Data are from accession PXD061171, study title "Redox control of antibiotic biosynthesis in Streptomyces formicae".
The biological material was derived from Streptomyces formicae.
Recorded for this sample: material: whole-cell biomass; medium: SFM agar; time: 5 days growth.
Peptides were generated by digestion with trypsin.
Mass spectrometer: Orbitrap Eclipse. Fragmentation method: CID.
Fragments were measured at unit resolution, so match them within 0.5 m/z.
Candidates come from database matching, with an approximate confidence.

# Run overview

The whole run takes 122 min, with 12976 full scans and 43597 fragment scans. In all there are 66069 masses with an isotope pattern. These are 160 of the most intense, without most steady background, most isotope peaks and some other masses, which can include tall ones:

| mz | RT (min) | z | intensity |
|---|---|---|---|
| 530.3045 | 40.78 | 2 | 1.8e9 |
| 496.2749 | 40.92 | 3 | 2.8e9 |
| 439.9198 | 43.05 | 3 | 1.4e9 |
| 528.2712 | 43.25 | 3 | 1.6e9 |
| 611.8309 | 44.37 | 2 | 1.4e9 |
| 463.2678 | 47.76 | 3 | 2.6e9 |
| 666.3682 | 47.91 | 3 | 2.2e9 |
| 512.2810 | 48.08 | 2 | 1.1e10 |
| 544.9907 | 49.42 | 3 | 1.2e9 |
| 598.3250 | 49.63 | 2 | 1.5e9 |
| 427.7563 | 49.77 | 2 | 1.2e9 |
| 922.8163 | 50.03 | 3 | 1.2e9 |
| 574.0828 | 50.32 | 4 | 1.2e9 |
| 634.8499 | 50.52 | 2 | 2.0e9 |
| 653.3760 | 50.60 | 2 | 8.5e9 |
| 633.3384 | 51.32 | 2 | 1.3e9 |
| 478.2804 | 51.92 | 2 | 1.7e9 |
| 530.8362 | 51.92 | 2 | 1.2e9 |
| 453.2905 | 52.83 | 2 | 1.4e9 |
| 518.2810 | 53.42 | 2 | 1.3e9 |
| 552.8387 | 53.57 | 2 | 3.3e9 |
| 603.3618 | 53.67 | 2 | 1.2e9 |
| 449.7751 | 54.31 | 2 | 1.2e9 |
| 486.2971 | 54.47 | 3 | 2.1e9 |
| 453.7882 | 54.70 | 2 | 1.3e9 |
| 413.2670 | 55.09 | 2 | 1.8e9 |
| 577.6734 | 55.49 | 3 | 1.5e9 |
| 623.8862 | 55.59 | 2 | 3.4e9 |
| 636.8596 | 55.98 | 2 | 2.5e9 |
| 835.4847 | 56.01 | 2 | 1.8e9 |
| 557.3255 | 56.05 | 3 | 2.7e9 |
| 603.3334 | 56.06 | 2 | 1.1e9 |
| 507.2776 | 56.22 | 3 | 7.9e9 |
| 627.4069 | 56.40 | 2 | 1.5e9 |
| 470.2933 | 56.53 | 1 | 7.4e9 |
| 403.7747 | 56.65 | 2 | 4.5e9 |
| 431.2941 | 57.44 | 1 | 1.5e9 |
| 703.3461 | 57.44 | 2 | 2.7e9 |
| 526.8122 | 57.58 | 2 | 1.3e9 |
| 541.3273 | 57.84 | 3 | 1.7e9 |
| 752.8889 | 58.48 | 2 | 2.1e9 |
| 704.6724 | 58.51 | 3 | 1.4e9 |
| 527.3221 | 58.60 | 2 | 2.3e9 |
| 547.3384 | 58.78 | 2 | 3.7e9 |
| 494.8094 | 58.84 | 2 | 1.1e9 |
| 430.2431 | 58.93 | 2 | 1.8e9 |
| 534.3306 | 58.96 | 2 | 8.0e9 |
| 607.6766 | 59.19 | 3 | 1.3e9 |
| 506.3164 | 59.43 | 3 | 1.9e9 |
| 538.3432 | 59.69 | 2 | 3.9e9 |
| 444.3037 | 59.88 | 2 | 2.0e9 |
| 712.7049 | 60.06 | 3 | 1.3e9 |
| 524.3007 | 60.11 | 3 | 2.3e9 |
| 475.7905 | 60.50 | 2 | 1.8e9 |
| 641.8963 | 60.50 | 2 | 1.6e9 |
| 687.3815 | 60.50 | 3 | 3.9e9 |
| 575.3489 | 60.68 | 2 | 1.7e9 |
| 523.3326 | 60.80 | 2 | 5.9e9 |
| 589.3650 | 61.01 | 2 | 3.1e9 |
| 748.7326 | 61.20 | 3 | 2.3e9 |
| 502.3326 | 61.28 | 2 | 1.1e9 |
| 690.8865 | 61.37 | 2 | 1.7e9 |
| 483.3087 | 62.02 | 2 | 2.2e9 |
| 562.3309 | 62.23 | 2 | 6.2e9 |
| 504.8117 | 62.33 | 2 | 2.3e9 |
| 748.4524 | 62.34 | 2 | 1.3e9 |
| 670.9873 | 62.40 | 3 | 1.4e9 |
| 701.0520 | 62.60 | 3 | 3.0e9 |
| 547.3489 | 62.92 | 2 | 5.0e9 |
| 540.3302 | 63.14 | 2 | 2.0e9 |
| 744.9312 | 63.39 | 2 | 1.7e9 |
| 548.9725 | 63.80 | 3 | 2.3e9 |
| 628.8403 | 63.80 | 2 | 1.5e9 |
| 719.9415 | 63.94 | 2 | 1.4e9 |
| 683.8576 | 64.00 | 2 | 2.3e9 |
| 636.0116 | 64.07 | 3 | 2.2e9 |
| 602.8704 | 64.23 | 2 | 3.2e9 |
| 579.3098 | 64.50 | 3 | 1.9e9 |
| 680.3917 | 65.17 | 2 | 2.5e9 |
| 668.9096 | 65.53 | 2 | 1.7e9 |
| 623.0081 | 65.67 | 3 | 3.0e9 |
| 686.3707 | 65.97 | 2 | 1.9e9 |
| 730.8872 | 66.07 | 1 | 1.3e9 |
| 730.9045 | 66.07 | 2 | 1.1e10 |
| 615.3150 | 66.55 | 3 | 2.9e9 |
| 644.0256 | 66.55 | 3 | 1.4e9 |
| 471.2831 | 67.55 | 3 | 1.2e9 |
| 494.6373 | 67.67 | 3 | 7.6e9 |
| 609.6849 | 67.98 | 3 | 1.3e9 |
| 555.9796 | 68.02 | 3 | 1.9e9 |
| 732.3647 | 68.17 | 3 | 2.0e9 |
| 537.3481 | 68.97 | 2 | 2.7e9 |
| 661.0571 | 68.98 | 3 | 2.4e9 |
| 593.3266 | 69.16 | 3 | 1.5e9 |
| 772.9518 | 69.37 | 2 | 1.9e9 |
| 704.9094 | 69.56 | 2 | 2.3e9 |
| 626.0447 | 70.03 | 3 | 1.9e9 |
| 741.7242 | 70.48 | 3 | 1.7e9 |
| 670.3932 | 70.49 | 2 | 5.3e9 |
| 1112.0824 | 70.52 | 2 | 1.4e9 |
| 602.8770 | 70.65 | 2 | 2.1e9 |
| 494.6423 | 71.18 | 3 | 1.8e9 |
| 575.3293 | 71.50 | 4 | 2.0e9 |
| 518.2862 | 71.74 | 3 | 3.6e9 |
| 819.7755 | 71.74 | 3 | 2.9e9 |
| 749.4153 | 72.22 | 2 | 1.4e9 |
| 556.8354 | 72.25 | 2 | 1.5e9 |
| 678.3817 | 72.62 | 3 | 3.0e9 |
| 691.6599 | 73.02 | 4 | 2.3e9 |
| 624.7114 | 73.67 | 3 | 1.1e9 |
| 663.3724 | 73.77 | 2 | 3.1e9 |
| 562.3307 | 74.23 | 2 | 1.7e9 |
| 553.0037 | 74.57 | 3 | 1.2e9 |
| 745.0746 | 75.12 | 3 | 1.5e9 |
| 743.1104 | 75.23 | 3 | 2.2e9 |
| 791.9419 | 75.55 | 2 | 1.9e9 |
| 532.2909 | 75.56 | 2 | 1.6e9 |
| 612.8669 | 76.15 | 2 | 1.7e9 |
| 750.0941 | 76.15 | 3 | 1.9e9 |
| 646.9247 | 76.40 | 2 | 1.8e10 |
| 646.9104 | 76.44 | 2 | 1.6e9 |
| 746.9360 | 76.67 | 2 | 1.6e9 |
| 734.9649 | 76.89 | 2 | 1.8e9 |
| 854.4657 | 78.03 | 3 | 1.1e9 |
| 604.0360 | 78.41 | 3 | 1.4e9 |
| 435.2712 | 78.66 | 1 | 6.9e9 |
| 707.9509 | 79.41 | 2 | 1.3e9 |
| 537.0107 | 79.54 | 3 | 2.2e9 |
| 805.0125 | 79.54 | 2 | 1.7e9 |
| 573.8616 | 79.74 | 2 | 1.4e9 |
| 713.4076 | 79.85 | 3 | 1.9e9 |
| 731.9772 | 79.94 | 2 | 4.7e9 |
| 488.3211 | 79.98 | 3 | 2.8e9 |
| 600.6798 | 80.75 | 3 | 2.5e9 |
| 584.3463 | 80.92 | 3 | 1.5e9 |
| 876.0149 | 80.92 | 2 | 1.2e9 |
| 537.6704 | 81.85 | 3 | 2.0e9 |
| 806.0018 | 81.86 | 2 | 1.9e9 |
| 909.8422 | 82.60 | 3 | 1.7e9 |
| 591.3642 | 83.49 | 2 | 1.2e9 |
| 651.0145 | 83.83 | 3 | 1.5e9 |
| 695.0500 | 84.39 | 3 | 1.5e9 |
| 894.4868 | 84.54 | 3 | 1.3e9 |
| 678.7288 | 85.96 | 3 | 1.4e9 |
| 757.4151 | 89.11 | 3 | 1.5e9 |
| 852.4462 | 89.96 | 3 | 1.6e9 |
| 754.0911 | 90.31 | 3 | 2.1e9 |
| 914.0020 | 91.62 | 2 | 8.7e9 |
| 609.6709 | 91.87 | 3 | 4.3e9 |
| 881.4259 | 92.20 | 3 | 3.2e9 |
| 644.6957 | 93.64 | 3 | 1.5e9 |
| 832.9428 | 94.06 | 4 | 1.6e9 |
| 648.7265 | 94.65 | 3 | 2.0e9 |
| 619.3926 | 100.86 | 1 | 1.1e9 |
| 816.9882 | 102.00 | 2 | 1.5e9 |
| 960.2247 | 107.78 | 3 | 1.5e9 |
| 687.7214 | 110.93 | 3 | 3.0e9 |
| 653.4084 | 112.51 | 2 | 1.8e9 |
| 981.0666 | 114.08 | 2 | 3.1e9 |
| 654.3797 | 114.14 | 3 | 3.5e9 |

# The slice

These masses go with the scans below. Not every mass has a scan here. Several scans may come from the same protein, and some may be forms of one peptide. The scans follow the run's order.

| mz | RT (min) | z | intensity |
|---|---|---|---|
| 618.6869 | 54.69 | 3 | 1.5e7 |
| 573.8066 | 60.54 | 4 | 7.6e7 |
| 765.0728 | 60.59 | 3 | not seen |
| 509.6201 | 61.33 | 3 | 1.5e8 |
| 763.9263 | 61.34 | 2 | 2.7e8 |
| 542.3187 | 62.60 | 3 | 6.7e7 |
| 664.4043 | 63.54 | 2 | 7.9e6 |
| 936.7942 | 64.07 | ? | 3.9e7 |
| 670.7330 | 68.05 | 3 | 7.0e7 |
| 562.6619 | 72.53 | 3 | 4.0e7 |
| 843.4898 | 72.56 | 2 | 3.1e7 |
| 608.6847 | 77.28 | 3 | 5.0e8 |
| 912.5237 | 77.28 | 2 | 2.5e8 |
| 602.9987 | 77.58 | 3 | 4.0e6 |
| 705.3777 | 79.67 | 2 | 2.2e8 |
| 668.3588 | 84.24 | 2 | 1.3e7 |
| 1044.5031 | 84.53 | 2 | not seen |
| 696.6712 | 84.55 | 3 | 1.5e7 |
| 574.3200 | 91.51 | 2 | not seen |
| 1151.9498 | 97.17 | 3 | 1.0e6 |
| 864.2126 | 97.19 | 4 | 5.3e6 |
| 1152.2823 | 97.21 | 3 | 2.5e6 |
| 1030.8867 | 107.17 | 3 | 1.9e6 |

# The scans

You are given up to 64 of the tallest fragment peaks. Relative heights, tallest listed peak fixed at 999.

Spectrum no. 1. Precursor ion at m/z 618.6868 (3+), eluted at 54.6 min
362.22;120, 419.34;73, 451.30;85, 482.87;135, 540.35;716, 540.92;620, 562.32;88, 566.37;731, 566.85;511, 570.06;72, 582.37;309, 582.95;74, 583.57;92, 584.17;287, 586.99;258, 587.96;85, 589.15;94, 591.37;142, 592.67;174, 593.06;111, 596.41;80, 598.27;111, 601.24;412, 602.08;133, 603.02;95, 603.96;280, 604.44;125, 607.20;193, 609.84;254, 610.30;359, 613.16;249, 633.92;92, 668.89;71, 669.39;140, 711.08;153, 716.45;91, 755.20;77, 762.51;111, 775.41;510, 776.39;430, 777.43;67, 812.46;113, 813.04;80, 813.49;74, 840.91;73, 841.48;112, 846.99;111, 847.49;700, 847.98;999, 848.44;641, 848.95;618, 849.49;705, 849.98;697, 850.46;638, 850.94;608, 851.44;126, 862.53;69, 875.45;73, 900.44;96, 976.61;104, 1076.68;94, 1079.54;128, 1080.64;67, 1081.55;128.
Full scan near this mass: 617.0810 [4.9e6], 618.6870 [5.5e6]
Candidates: {"(tmtpro)-K(tmtpro)VQDWATANGR": "low, 40%"}
Source protein: chitinase (KY5_0983, A0A291Q2N5), if the peptide is right
Annotation:
  482.87 b(3) 2+
  540.35 b(4) 2+
  589.15 y(6)
  669.39 b(6) 2+
  755.20 b(8) 2+
  775.41 y(7)
  812.46 b(9) 2+
  840.91 b(10) 2+
  1079.54 b(4)
  1080.64 b(4) iso1

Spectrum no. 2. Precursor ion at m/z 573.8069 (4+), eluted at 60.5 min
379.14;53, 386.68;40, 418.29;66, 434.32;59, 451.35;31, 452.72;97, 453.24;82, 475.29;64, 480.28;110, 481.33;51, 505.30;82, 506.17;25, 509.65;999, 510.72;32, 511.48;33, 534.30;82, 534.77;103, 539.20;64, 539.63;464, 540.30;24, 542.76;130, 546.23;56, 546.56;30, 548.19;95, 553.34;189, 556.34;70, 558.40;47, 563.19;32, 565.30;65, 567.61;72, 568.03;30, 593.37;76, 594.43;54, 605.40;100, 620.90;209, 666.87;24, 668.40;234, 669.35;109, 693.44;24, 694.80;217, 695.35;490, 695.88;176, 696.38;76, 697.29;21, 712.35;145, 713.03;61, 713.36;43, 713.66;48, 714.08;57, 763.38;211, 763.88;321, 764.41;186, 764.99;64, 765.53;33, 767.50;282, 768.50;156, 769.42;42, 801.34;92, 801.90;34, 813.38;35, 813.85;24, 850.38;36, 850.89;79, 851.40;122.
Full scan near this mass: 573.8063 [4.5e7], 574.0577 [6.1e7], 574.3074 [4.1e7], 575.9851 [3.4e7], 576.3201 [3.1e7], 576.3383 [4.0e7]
Candidates: {"(tmtpro)-EAYVHGERPGEAVITGFR": "high, 99%"}
Source protein: Putative drug exporters of the RND superfamily (KY5_3366c, A0A291QAA9)
Annotation:
  379.14 y(3)
  434.32 b(1)
  452.72 b(5) 2+
  475.29 y(9) 2+
  480.28 y(4)
  505.30 b(2)
  506.17 b(2) iso1
  509.65 y(14) 3+
  593.37 y(5)
  668.40 b(3)
  669.35 b(3) iso1
  695.35 y(13) 2+
  763.88 y(14) 2+
  767.50 b(4)
  768.50 b(4) iso1

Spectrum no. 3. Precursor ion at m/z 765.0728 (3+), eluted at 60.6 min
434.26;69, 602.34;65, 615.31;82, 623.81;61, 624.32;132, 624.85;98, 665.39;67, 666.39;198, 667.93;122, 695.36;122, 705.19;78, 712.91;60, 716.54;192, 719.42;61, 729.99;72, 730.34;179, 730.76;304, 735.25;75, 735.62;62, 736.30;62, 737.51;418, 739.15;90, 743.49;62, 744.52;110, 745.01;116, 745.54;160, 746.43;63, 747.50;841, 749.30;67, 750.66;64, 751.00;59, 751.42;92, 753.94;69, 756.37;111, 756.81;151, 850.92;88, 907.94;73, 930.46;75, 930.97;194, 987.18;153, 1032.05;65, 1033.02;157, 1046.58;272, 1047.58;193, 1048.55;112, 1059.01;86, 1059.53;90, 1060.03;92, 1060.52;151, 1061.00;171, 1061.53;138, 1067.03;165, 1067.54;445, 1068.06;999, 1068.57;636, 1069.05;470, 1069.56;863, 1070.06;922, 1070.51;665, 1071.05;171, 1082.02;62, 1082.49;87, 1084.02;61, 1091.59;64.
Candidates: no reliable match

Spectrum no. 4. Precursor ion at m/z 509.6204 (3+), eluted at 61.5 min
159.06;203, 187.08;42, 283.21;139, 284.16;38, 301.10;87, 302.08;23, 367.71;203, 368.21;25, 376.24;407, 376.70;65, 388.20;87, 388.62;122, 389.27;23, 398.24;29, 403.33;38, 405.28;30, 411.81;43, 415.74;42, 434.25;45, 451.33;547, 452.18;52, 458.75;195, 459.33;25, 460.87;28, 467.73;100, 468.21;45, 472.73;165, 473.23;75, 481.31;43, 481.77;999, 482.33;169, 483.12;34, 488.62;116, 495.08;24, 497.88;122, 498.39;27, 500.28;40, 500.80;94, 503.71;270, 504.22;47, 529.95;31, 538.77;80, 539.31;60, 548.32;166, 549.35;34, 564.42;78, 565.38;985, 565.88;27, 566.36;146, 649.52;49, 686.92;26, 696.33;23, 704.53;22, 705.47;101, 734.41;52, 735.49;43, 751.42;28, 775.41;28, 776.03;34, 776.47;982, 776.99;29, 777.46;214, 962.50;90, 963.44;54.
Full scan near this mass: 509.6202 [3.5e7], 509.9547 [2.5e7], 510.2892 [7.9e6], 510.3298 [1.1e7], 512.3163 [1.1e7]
Candidates: {"(tmtpro)-EVGDAWNK(tmtpro)": "high, 99%"}
Source protein: Sugar ABC transporter, sugar-binding protein (KY5_1999c, A0A291Q6B2)
Annotation:
  159.06 Imm-W
  283.21 y(2) 2+
  376.24 y(3) 2+
  388.62 b(5) 2+
  411.81 y(4) 2+
  434.25 b(1)
  451.33 y(1)
  452.18 y(1) iso1
  472.73 b(6)-H2O 2+
  481.77 b(6) 2+
  497.88 y(6) 2+
  503.71 parent-H2O 3+
  548.32 y(2)-NH3
  549.35 y(2)-NH3 iso1
  565.38 y(2)
  705.47 b(4)
  734.41 y(3)-NH3
  751.42 y(3)
  776.47 b(5)
  962.50 b(6)
  963.44 b(6) iso1

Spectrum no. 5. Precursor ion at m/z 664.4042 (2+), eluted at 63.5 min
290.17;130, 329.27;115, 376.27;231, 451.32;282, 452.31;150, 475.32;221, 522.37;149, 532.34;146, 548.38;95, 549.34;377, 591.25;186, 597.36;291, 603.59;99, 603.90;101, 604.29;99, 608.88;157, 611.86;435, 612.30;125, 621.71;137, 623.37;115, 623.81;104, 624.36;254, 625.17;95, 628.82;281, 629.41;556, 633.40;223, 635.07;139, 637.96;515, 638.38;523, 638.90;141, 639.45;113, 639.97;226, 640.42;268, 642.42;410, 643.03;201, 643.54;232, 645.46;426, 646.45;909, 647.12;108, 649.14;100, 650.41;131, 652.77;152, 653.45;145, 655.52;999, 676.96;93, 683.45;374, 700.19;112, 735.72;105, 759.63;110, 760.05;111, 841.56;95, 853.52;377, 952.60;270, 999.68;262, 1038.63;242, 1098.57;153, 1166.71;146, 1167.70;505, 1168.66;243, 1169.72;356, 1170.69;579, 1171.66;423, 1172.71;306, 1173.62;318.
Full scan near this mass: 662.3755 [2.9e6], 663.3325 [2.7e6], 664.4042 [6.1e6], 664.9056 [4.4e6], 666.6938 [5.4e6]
Candidates: {"(tmtpro)-AVGLPVGTPGR": "high, 99%"}
Source protein: Secreted protein (KY5_3374c, A0A291Q9U0)
Annotation:
  329.27 y(3)
  376.27 b(1)
  475.32 b(2)
  532.34 b(3)
  645.46 b(4)
  655.52 parent-H2O 2+
  683.45 y(7)
  841.56 b(6)
  853.52 y(9)
  952.60 y(10)
  999.68 b(8)

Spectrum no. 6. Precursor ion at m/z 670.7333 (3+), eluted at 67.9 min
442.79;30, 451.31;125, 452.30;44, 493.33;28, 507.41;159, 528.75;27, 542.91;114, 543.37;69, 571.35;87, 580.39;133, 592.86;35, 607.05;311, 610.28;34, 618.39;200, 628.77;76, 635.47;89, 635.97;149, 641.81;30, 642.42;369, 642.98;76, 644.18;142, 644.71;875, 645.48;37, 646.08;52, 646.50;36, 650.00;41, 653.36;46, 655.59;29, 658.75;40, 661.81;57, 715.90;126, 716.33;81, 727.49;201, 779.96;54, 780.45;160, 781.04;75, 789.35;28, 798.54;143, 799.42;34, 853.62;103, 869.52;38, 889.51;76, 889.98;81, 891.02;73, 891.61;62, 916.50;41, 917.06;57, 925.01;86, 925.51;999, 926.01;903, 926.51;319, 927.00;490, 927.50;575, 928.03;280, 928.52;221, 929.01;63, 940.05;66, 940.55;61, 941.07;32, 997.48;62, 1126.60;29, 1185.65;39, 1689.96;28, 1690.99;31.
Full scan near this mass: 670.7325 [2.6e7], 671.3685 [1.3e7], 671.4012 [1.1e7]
Candidates: {"(tmtpro)-FK(tmtpro)EAGAAFEK(tmtpro)": "high, 99%"}
Source protein: Sugar ABC transporter, sugar-binding protein (KY5_1999c, A0A291Q6B2)
Annotation:
  442.79 b(2) 2+
  451.31 y(1)
  507.41 b(3) 2+
  542.91 b(4) 2+
  571.35 b(5) 2+
  580.39 y(2)
  607.05 b(6) 2+
  642.42 b(7) 2+
  715.90 b(8) 2+
  727.49 y(3)
  779.96 y(9) 2+
  798.54 y(4)
  799.42 y(4) iso1
  869.52 y(5)
  997.48 y(7)
  1126.60 y(8)

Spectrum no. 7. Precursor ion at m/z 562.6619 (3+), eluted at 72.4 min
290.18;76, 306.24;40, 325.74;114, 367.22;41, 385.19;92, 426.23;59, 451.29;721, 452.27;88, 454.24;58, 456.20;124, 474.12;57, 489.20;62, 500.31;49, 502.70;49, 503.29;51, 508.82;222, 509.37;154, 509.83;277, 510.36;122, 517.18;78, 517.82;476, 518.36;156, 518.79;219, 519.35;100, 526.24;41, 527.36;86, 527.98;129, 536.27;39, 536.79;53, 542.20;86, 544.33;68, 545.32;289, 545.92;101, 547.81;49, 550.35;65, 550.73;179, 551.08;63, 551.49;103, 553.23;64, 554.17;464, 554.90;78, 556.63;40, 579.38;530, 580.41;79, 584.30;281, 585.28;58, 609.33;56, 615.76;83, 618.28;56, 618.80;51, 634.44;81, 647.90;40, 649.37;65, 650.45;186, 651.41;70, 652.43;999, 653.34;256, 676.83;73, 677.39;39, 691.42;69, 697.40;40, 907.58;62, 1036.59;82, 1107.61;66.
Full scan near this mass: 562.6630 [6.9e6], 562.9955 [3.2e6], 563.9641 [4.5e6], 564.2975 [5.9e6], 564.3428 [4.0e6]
Candidates: {"(tmtpro)-FSIPGTEAQK(tmtpro)": "high, 99%"}
Source protein: Putative drug exporters of the RND superfamily (KY5_3366c, A0A291QAA9)
Annotation:
  290.18 y(2) 2+
  325.74 y(3) 2+
  451.29 y(1)
  454.24 b(6) 2+
  508.82 y(7)-H2O 2+
  517.82 y(7) 2+
  545.32 b(8)-H2O 2+
  554.17 b(8) 2+
  579.38 y(2)
  580.41 y(2) iso1
  634.44 b(3)-H2O
  650.45 y(3)
  651.41 y(3) iso1
  652.43 b(3)
  653.34 b(3) iso1
  907.58 b(6)
  1036.59 b(7)
  1107.61 b(8)

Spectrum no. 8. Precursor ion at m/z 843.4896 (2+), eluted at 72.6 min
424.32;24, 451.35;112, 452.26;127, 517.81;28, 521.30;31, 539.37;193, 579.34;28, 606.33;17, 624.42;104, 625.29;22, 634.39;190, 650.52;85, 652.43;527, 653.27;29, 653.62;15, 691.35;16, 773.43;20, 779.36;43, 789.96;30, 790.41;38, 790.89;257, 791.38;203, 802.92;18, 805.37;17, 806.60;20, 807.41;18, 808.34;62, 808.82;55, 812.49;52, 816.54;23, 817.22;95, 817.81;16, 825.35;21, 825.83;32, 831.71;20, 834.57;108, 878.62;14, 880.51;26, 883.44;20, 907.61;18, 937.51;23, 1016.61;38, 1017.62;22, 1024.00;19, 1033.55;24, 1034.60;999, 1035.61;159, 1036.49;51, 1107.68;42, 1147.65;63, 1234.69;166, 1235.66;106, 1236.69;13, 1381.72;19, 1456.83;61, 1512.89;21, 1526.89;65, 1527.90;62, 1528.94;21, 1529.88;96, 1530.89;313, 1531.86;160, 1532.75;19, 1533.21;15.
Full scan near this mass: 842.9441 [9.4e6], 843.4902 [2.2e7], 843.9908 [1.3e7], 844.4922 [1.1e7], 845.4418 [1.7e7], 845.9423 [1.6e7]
The same neutral mass as scan 7, in a different charge state and at about the same time. Recurring here: scan 7's b(3), b(6), b(8), y(1), y(2), y(3) and y(7) 2+.
Candidates: {"(tmtpro)-FSIPGTEAQK(tmtpro)": "high, 99%"}
Source protein: Putative drug exporters of the RND superfamily (KY5_3366c, A0A291QAA9)
Annotation:
  424.32 a(1)
  451.35 y(1)
  452.26 b(1)
  517.81 y(7) 2+
  521.30 b(2)-H2O
  539.37 b(2)
  579.34 y(2)
  624.42 a(3)
  634.39 b(3)-H2O
  650.52 y(3)
  652.43 b(3)
  653.27 b(3) iso1
  779.36 y(4)
  806.60 b(5)
  834.57 parent-H2O 2+
  880.51 y(5)
  907.61 b(6)
  937.51 y(6)
  1016.61 y(7)-H2O
  1034.60 y(7)
  1035.61 y(7) iso1
  1107.68 b(8)
  1147.65 y(8)
  1234.69 y(9)

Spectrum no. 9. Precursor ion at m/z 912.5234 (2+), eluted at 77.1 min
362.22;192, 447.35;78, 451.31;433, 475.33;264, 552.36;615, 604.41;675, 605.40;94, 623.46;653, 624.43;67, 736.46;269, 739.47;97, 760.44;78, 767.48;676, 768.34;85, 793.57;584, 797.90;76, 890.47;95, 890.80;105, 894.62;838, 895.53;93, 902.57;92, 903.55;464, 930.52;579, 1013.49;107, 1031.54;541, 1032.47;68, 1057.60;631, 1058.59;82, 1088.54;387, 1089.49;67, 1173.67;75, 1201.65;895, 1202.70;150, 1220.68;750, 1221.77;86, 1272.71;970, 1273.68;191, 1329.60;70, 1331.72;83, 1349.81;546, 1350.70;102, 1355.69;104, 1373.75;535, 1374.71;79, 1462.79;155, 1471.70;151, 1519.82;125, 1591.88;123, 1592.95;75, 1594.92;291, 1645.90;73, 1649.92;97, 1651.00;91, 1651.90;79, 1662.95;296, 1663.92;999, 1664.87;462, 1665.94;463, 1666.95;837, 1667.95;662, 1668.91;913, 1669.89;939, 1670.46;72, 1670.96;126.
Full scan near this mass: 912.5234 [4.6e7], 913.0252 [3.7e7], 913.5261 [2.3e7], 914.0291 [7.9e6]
Candidates: {"(tmtpro)-GIEYYTGLATK(tmtpro)": "high, 99%"}
Source protein: Sugar ABC transporter, sugar-binding protein (KY5_1999c, A0A291Q6B2)
Annotation:
  362.22 b(1)
  447.35 a(2)
  451.31 y(1)
  475.33 b(2)
  552.36 y(2)
  604.41 b(3)
  623.46 y(3)
  624.43 y(3) iso1
  736.46 y(4)
  739.47 a(4)
  767.48 b(4)
  768.34 b(4) iso1
  793.57 y(5)
  894.62 y(6)
  895.53 y(6) iso1
  902.57 a(5)
  903.55 parent-H2O 2+
  930.52 b(5)
  1013.49 b(6)-H2O
  1031.54 b(6)
  1032.47 b(6) iso1
  1057.60 y(7)
  1058.59 y(7) iso1
  1088.54 b(7)
  1089.49 b(7) iso1
  1173.67 a(8)
  1201.65 b(8)
  1220.68 y(8)
  1221.77 y(8) iso1
  1272.71 b(9)
  1273.68 b(9) iso1
  1331.72 y(9)-H2O
  1349.81 y(9)
  1350.70 y(9) iso1
  1355.69 b(10)-H2O
  1373.75 b(10)
  1374.71 b(10) iso1
  1462.79 y(10)

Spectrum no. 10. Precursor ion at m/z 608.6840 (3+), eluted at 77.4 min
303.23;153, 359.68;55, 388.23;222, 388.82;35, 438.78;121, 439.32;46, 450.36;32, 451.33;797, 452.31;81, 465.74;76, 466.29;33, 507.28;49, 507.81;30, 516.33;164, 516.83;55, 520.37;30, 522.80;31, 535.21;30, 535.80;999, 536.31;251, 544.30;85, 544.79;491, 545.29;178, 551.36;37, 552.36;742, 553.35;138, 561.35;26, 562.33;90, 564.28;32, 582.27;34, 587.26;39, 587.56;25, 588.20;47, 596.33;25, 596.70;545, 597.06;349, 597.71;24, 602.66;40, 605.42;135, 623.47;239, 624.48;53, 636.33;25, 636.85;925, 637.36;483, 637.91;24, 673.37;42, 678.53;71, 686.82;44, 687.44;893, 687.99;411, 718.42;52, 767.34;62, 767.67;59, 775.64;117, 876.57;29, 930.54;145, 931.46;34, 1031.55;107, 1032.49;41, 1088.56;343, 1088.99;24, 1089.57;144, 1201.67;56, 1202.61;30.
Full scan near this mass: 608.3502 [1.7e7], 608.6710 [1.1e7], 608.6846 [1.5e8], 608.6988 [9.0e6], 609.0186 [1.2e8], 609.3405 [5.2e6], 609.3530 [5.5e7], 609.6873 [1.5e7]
The same neutral mass as scan 9, in a different charge state and at about the same time. The peaks in common include that scan's b(4), b(5), b(6), b(7), b(8), y(1), y(2) and y(3).
Candidates: {"(tmtpro)-GIEYYTGLATK(tmtpro)": "high, 99%"}
Source protein: Sugar ABC transporter, sugar-binding protein (KY5_1999c, A0A291Q6B2)
Annotation:
  388.23 y(5)-H2O 2+
  438.78 y(6)-H2O 2+
  451.33 y(1)
  452.31 y(1) iso1
  465.74 b(5) 2+
  507.28 b(6)-H2O 2+
  516.33 b(6) 2+
  520.37 y(7)-H2O 2+
  535.80 b(7)-H2O 2+
  544.79 b(7) 2+
  552.36 y(2)
  553.35 y(2) iso1
  605.42 y(3)-H2O
  623.47 y(3)
  624.48 y(3) iso1
  636.85 b(9) 2+
  687.44 b(10) 2+
  718.42 y(4)-H2O
  767.34 b(4)
  876.57 y(6)-H2O
  930.54 b(5)
  931.46 b(5) iso1
  1031.55 b(6)
  1032.49 b(6) iso1
  1088.56 b(7)
  1201.67 b(8)
  1202.61 b(8) iso1

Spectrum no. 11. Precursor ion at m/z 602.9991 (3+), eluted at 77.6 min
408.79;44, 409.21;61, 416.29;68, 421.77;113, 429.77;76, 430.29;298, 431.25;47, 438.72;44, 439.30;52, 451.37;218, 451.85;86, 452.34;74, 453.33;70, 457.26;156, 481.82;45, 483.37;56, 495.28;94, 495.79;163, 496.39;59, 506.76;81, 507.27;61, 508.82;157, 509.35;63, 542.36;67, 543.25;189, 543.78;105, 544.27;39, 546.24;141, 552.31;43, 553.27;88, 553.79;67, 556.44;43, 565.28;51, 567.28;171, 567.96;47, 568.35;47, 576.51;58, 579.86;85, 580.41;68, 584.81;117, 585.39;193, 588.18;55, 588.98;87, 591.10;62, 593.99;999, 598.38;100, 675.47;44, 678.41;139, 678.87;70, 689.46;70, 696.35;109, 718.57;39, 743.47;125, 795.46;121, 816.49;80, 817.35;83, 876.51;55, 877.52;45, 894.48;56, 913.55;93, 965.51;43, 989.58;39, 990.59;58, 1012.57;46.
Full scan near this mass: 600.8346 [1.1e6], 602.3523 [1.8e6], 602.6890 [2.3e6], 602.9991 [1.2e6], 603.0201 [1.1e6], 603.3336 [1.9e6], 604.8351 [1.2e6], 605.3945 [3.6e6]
Candidates: {"(tmtpro)-SFGFVAVVEHPTGR": "high, 99%"}
Source protein: Secreted protein (KY5_3374c, A0A291Q9U0)
Annotation:
  430.29 y(4)
  431.25 y(4) iso1
  483.37 y(9) 2+
  506.76 b(7) 2+
  567.28 y(5)
  678.41 y(6)-H2O
  689.46 b(10) 2+
  696.35 y(6)
  743.47 b(4)
  795.46 y(7)
  876.51 y(8)-H2O
  894.48 y(8)
  913.55 b(6)
  965.51 y(9)
  1012.57 b(7)

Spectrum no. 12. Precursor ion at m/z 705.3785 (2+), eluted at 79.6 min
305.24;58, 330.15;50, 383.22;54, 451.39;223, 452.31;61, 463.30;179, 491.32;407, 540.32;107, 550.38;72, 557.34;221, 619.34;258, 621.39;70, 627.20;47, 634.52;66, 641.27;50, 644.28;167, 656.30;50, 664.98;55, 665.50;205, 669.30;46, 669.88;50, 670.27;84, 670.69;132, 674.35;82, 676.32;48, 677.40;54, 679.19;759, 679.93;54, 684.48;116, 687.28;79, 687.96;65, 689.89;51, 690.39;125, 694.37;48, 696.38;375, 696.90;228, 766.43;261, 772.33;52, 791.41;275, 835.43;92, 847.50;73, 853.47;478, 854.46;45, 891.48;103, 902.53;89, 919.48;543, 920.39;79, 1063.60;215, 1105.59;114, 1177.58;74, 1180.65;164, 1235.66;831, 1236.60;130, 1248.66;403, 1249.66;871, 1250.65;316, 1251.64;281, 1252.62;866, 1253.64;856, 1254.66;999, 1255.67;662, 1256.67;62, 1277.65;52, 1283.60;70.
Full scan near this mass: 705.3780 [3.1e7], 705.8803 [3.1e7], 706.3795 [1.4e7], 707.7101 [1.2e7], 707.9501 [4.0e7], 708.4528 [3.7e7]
Candidates: {"(tmtpro)-WQFSPLGDR": "high, 99%"}
Source protein: Secreted protein (KY5_3374c, A0A291Q9U0)
Annotation:
  330.15 y(3)-NH3
  451.39 y(8)-H2O 2+
  463.30 a(1)
  491.32 b(1)
  540.32 y(5)-NH3
  557.34 y(5)
  619.34 b(2)
  644.28 y(6)
  696.38 parent-H2O 2+
  766.43 b(3)
  791.41 y(7)
  835.43 b(4)-H2O
  853.47 b(4)
  854.46 b(4) iso1
  902.53 y(8)-NH3
  919.48 y(8)
  920.39 y(8) iso1
  1063.60 b(6)
  1235.66 b(8)
  1236.60 b(8) iso1

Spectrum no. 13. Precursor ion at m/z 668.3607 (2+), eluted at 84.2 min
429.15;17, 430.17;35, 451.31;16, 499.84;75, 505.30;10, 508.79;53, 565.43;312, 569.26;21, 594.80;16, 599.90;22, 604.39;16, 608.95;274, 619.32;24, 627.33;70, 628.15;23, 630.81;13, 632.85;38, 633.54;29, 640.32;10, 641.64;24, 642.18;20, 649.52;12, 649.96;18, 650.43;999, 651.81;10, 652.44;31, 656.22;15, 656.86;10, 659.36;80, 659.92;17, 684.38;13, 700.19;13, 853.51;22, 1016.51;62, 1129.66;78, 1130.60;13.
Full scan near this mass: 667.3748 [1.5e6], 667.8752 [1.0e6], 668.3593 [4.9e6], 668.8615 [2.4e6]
Candidates: {"(tmtpro)-SFLGGSYLST": "high, 99%"}
Source protein: Sugar ABC transporter, sugar-binding protein (KY5_1999c, A0A291Q6B2)
Annotation:
  627.33 y(6)
  628.15 y(6) iso1
  652.44 b(3)
  659.36 parent-H2O 2+
  853.51 b(6)
  1016.51 b(7)
  1129.66 b(8)
  1130.60 b(8) iso1

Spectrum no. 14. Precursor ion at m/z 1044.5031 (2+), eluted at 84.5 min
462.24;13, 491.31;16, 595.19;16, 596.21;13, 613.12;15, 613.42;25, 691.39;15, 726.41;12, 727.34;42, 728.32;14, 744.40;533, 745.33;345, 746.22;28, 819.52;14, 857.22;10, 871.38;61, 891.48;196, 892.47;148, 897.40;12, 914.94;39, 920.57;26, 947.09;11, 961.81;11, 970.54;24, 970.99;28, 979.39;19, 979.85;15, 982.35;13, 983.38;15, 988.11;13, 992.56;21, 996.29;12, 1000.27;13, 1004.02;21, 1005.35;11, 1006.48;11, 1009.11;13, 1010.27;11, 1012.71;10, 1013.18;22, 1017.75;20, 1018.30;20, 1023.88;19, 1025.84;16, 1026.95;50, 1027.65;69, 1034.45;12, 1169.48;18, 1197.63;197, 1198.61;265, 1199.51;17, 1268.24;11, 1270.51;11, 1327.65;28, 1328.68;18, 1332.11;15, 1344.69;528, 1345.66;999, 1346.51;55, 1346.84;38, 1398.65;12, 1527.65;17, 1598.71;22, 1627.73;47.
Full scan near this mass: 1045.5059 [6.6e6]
Candidates: {"(tmtpro)-WAEQTNYFPGQNSEL": "high, 99%"}
Source protein: Sugar ABC transporter, sugar-binding protein (KY5_1999c, A0A291Q6B2)
Annotation:
  727.34 y(7)-NH3
  728.32 y(7)-NH3 iso1
  744.40 y(7)
  891.48 y(8)
  920.57 b(5)
  1197.63 b(7)
  1327.65 b(8)-NH3
  1328.68 b(8)-NH3 iso1
  1344.69 b(8)

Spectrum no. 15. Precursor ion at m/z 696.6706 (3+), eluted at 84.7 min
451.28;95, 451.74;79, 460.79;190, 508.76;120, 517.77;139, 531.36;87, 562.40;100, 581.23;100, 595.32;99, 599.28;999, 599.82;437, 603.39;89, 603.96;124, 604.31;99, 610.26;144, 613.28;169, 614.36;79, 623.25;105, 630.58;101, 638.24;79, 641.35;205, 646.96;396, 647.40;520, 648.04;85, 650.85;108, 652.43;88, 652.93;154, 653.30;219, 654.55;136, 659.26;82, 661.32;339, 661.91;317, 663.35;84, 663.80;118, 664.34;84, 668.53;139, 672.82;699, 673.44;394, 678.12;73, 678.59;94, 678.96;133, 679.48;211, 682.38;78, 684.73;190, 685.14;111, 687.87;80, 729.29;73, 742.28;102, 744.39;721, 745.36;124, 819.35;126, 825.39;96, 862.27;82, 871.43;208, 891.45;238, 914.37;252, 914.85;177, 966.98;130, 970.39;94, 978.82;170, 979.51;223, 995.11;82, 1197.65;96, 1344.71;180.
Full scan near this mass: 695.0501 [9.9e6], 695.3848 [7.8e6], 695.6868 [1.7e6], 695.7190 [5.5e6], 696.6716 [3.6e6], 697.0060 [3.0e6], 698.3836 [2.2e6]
The same neutral mass as scan 14, in a different charge state and at about the same time. The peaks in common include that scan's b(7), b(8), y(7) and y(8).
Candidates: {"(tmtpro)-WAEQTNYFPGQNSEL": "fairly high, 90%"}
Source protein: Sugar ABC transporter, sugar-binding protein (KY5_1999c, A0A291Q6B2)
Annotation:
  562.40 b(2)
  599.28 b(7) 2+
  647.40 y(6)
  672.82 b(8) 2+
  744.39 y(7)
  745.36 y(7) iso1
  891.45 y(8)
  1197.65 b(7)
  1344.71 b(8)

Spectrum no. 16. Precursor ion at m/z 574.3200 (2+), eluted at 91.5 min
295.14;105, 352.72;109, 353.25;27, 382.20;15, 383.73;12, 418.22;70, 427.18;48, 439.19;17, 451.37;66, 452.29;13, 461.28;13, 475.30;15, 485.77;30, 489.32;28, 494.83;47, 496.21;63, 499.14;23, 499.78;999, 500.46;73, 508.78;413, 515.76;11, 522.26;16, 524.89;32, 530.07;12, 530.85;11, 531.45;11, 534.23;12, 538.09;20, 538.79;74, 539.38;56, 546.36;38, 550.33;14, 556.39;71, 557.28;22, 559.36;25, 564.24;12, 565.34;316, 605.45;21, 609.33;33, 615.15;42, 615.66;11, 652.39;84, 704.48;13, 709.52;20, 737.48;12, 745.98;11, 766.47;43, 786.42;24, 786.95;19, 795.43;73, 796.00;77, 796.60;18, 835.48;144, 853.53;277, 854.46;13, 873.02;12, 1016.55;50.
Relative to scan 13, the neutral mass is about 188.08 Da lighter. Recurring here: scan 13's b(3), b(6) and b(7).
Candidates: {"(tmtpro)-SFLGGSYL": "high, 99%"}
Source protein: Sugar ABC transporter, sugar-binding protein (KY5_1999c, A0A291Q6B2)
Annotation:
  295.14 y(2)
  496.21 y(5)
  539.38 b(2)
  565.34 parent-H2O 2+
  609.33 y(6)
  652.39 b(3)
  709.52 b(4)
  766.47 b(5)
  835.48 b(6)-H2O
  853.53 b(6)
  854.46 b(6) iso1
  1016.55 b(7)

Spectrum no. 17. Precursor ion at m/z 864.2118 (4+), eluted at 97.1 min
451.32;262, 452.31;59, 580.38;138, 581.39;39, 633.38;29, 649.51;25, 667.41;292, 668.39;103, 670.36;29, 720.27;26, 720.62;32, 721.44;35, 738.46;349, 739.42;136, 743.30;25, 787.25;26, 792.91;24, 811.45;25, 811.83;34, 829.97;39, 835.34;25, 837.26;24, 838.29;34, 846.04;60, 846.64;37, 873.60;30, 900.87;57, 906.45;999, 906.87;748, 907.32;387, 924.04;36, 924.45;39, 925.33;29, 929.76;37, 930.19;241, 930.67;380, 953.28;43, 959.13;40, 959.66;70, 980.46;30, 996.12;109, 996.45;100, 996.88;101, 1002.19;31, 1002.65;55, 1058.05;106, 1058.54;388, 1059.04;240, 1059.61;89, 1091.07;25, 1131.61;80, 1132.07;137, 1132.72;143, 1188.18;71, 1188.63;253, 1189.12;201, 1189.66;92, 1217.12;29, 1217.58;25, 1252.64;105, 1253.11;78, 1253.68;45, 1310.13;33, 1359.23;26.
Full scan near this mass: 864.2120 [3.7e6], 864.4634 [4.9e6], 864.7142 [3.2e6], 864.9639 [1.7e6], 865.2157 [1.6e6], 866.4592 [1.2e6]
Candidates: {"(tmtpro)-ASAVPLVTESFDWNHGVFLGANVASEK(tmtpro)": "high, 99%"}
Source protein: Phosphoenolpyruvate carboxykinase [GTP] (pckG, A0A291QF74)
Annotation:
  451.32 y(1)
  452.31 y(1) iso1
  580.38 y(2)
  581.39 y(2) iso1
  633.38 b(4)
  667.41 y(3)
  668.39 y(3) iso1
  721.44 y(4)-NH3
  738.46 y(4)
  739.42 y(4) iso1
  1058.54 b(17) 2+
  1132.07 b(18) 2+
  1132.72 y(18)-H2O 2+
  1188.18 b(19) 2+
  1252.64 b(21) 2+

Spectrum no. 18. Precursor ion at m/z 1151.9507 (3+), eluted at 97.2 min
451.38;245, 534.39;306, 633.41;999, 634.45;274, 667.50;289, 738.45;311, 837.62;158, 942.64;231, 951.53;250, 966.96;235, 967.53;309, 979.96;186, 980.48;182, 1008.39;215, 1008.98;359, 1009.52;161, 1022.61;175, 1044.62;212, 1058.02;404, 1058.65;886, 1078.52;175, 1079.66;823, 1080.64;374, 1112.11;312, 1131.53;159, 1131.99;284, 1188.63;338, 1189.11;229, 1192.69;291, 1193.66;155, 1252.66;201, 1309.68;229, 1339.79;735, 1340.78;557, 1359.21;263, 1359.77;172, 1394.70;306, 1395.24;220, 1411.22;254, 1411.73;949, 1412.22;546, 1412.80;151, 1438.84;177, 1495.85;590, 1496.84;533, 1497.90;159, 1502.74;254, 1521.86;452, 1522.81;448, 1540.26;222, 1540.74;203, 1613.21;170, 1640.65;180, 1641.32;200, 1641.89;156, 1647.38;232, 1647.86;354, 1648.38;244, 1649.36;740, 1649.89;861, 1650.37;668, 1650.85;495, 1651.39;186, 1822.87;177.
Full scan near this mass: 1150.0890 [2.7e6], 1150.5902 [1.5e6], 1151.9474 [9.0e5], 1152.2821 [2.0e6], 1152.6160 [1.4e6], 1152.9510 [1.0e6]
Same neutral mass as scan 17, at another charge and at about the same time. Shared peaks include that scan's b(4), b(18) 2+, y(1), y(3) and y(4).
Candidates: {"(tmtpro)-ASAVPLVTESFDWNHGVFLGANVASEK(tmtpro)": "high, 99%"}
Source protein: Phosphoenolpyruvate carboxykinase [GTP] (pckG, A0A291QF74)
Annotation:
  451.38 y(1)
  534.39 b(3)
  633.41 b(4)
  634.45 b(4) iso1
  667.50 y(3)
  738.45 y(4)
  837.62 y(5)
  942.64 b(7)
  951.53 y(6)
  966.96 y(15) 2+
  979.96 b(15) 2+
  1008.98 b(16) 2+
  1022.61 y(7)
  1058.02 b(17) 2+
  1079.66 y(8)
  1080.64 y(8) iso1
  1131.99 b(18) 2+
  1192.69 y(9)
  1193.66 y(9) iso1
  1339.79 y(10)
  1340.78 y(10) iso1
  1394.70 b(24) 2+
  1411.22 y(23) 2+
  1438.84 y(11)
  1495.85 y(12)
  1496.84 y(12) iso1
  1502.74 b(26) 2+
  1521.86 b(12)
  1522.81 b(12) iso1
  1540.26 y(26) 2+

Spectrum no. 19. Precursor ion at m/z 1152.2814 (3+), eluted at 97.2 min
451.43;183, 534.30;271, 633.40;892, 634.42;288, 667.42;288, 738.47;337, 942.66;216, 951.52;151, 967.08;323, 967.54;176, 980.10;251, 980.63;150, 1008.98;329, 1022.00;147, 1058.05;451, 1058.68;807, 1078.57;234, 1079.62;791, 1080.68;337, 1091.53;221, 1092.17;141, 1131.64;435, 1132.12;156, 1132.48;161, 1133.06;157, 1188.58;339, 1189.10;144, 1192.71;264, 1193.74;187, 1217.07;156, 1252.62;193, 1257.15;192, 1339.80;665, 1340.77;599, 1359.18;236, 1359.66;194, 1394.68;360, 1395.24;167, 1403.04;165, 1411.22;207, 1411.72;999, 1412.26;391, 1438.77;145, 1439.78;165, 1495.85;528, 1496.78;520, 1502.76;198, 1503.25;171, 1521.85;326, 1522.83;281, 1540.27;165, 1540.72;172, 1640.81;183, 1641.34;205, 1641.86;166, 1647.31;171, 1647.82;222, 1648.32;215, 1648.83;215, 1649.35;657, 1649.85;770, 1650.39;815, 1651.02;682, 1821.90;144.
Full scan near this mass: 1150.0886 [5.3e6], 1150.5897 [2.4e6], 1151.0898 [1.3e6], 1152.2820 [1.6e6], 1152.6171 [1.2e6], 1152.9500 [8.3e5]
Relative to scan 18, this peptide measures about 0.99 Da heavier. Shared peaks include that scan's y(4), y(6), y(8), y(9), y(10), y(12), y(23) 2+ and y(26) 2+.
Candidates: {"(tmtpro)-ASAVPLVTESFDWN(deam)HGVFLGANVASEK(tmtpro)": "fairly high, 90%"}
Source protein: Phosphoenolpyruvate carboxykinase [GTP] (pckG, A0A291QF74)
Annotation:
  451.43 y(1)
  534.30 b(3)
  633.40 b(4)
  634.42 b(4) iso1
  667.42 y(3)
  738.47 y(4)
  942.66 b(7)
  951.52 y(6)
  967.54 y(15) 2+
  980.63 b(15) 2+
  1008.98 b(16) 2+
  1058.68 b(17) 2+
  1079.62 y(8)
  1080.68 y(8) iso1
  1132.12 b(18) 2+
  1133.06 y(18)-H2O 2+
  1188.58 b(19) 2+
  1192.71 y(9)
  1193.74 y(9) iso1
  1217.07 b(20) 2+
  1252.62 b(21) 2+
  1257.15 y(20) 2+
  1339.80 y(10)
  1340.77 y(10) iso1
  1359.18 b(23) 2+
  1394.68 b(24) 2+
  1411.72 y(23) 2+
  1495.85 y(12)
  1502.76 b(26) 2+
  1521.85 b(12)
  1522.83 b(12) iso1
  1540.72 y(26) 2+

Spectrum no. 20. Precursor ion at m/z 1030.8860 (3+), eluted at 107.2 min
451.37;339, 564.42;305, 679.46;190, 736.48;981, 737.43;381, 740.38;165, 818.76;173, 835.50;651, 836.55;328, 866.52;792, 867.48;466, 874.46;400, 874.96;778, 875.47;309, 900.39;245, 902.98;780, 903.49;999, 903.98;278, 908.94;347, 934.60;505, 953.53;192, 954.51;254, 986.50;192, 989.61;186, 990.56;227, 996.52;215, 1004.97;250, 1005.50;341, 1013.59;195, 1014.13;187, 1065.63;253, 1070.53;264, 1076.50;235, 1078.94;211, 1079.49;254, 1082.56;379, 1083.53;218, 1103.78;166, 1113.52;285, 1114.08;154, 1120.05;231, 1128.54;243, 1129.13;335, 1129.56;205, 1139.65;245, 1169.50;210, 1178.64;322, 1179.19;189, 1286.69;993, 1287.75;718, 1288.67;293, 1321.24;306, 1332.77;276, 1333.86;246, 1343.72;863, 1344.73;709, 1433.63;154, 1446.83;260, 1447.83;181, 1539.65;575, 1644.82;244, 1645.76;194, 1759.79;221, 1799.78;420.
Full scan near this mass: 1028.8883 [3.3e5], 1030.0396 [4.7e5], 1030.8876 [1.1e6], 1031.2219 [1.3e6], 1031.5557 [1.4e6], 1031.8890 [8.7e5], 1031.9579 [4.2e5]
Candidates: {"(tmtpro)-AYDLVSEGFGPGFNGPLMVVGDLK(tmtpro)": "high, 99%"}
Source protein: Putative drug exporters of the RND superfamily (KY5_3366c, A0A291QAA9)
Annotation:
  451.37 y(1)
  564.42 y(2)
  679.46 y(3)
  736.48 y(4)
  737.43 y(4) iso1
  740.38 b(12)-H2O 2+
  835.50 y(5)
  836.55 y(5) iso1
  866.52 b(5)
  867.48 b(5) iso1
  874.96 y(14) 2+
  903.49 y(15) 2+
  908.94 b(15) 2+
  934.60 y(6)
  953.53 b(6)
  996.52 y(17)-NH3 2+ or y(17)-H2O 2+
  1005.50 y(17) 2+
  1013.59 b(17) 2+
  1065.63 y(7)
  1070.53 b(18)-H2O 2+ or b(18)-NH3 2+
  1079.49 b(18) 2+
  1082.56 b(7)
  1083.53 b(7) iso1
  1113.52 y(19) 2+
  1120.05 b(19)-H2O 2+ or b(19)-NH3 2+
  1128.54 b(19) 2+
  1139.65 b(8)
  1178.64 y(8)
  1286.69 b(9)
  1287.75 b(9) iso1
  1332.77 y(10)
  1333.86 y(10) iso1
  1343.72 b(10)
  1344.73 b(10) iso1
  1446.83 y(11)
  1447.83 y(11) iso1
  1644.82 b(13)
  1645.76 b(13) iso1

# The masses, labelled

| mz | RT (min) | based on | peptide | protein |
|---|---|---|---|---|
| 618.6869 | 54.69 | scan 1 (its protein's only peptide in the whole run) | (tmtpro)-K(tmtpro)VQDWATANGR (only a guess) | chitinase (A0A291Q2N5), if the peptide is right (rests on one peptide) |
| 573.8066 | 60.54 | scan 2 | (tmtpro)-EAYVHGERPGEAVITGFR | Putative drug exporters of the RND superfamily (A0A291QAA9) |
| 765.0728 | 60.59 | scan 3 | no label | - |
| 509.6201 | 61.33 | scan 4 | (tmtpro)-EVGDAWNK(tmtpro) | Sugar ABC transporter, sugar-binding protein (A0A291Q6B2) |
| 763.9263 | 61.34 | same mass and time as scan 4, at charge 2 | (tmtpro)-EVGDAWNK(tmtpro) | Sugar ABC transporter, sugar-binding protein (A0A291Q6B2) |
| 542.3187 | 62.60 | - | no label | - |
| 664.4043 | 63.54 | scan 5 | (tmtpro)-AVGLPVGTPGR | Secreted protein (A0A291Q9U0) |
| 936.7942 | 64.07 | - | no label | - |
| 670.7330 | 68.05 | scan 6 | (tmtpro)-FK(tmtpro)EAGAAFEK(tmtpro) | Sugar ABC transporter, sugar-binding protein (A0A291Q6B2) |
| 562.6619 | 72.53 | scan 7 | (tmtpro)-FSIPGTEAQK(tmtpro) | Putative drug exporters of the RND superfamily (A0A291QAA9) |
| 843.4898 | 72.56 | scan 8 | (tmtpro)-FSIPGTEAQK(tmtpro) | Putative drug exporters of the RND superfamily (A0A291QAA9) |
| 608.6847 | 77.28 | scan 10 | (tmtpro)-GIEYYTGLATK(tmtpro) | Sugar ABC transporter, sugar-binding protein (A0A291Q6B2) |
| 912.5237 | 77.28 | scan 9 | (tmtpro)-GIEYYTGLATK(tmtpro) | Sugar ABC transporter, sugar-binding protein (A0A291Q6B2) |
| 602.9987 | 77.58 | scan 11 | (tmtpro)-SFGFVAVVEHPTGR | Secreted protein (A0A291Q9U0) |
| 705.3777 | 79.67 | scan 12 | (tmtpro)-WQFSPLGDR | Secreted protein (A0A291Q9U0) |
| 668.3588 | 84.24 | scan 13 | (tmtpro)-SFLGGSYLST | Sugar ABC transporter, sugar-binding protein (A0A291Q6B2) |
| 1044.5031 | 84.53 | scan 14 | (tmtpro)-WAEQTNYFPGQNSEL | Sugar ABC transporter, sugar-binding protein (A0A291Q6B2) |
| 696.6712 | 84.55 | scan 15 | (tmtpro)-WAEQTNYFPGQNSEL | Sugar ABC transporter, sugar-binding protein (A0A291Q6B2) |
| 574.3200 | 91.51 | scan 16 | (tmtpro)-SFLGGSYL | Sugar ABC transporter, sugar-binding protein (A0A291Q6B2) |
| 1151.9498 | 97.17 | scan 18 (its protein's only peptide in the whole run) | (tmtpro)-ASAVPLVTESFDWNHGVFLGANVASEK(tmtpro) | pckG (rests on one peptide) |
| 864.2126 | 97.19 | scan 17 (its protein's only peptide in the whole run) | (tmtpro)-ASAVPLVTESFDWNHGVFLGANVASEK(tmtpro) | pckG (rests on one peptide) |
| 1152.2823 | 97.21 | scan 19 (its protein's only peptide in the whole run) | (tmtpro)-ASAVPLVTESFDWN(deam)HGVFLGANVASEK(tmtpro) | pckG (rests on one peptide) |
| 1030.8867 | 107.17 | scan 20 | (tmtpro)-AYDLVSEGFGPGFNGPLMVVGDLK(tmtpro) | Putative drug exporters of the RND superfamily (A0A291QAA9) |

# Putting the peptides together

- Scans 2, 7, 8 and 20: 3 peptides of Putative drug exporters of the RND superfamily (KY5_3366c, A0A291QAA9). These scans cover residues 45-54, 414-437 and 624-641 of its 746 residues.
- Scans 4, 6, 9, 10, 13, 14, 15 and 16: 6 peptides of Sugar ABC transporter, sugar-binding protein (KY5_1999c, A0A291Q6B2). These scans cover residues 57-66, 238-248, 263-270, 312-321 and 346-360 of its 433 residues.
- Scans 5, 11 and 12: 3 peptides of Secreted protein (KY5_3374c, A0A291Q9U0). These scans cover residues 82-90, 123-136 and 234-244 of its 349 residues.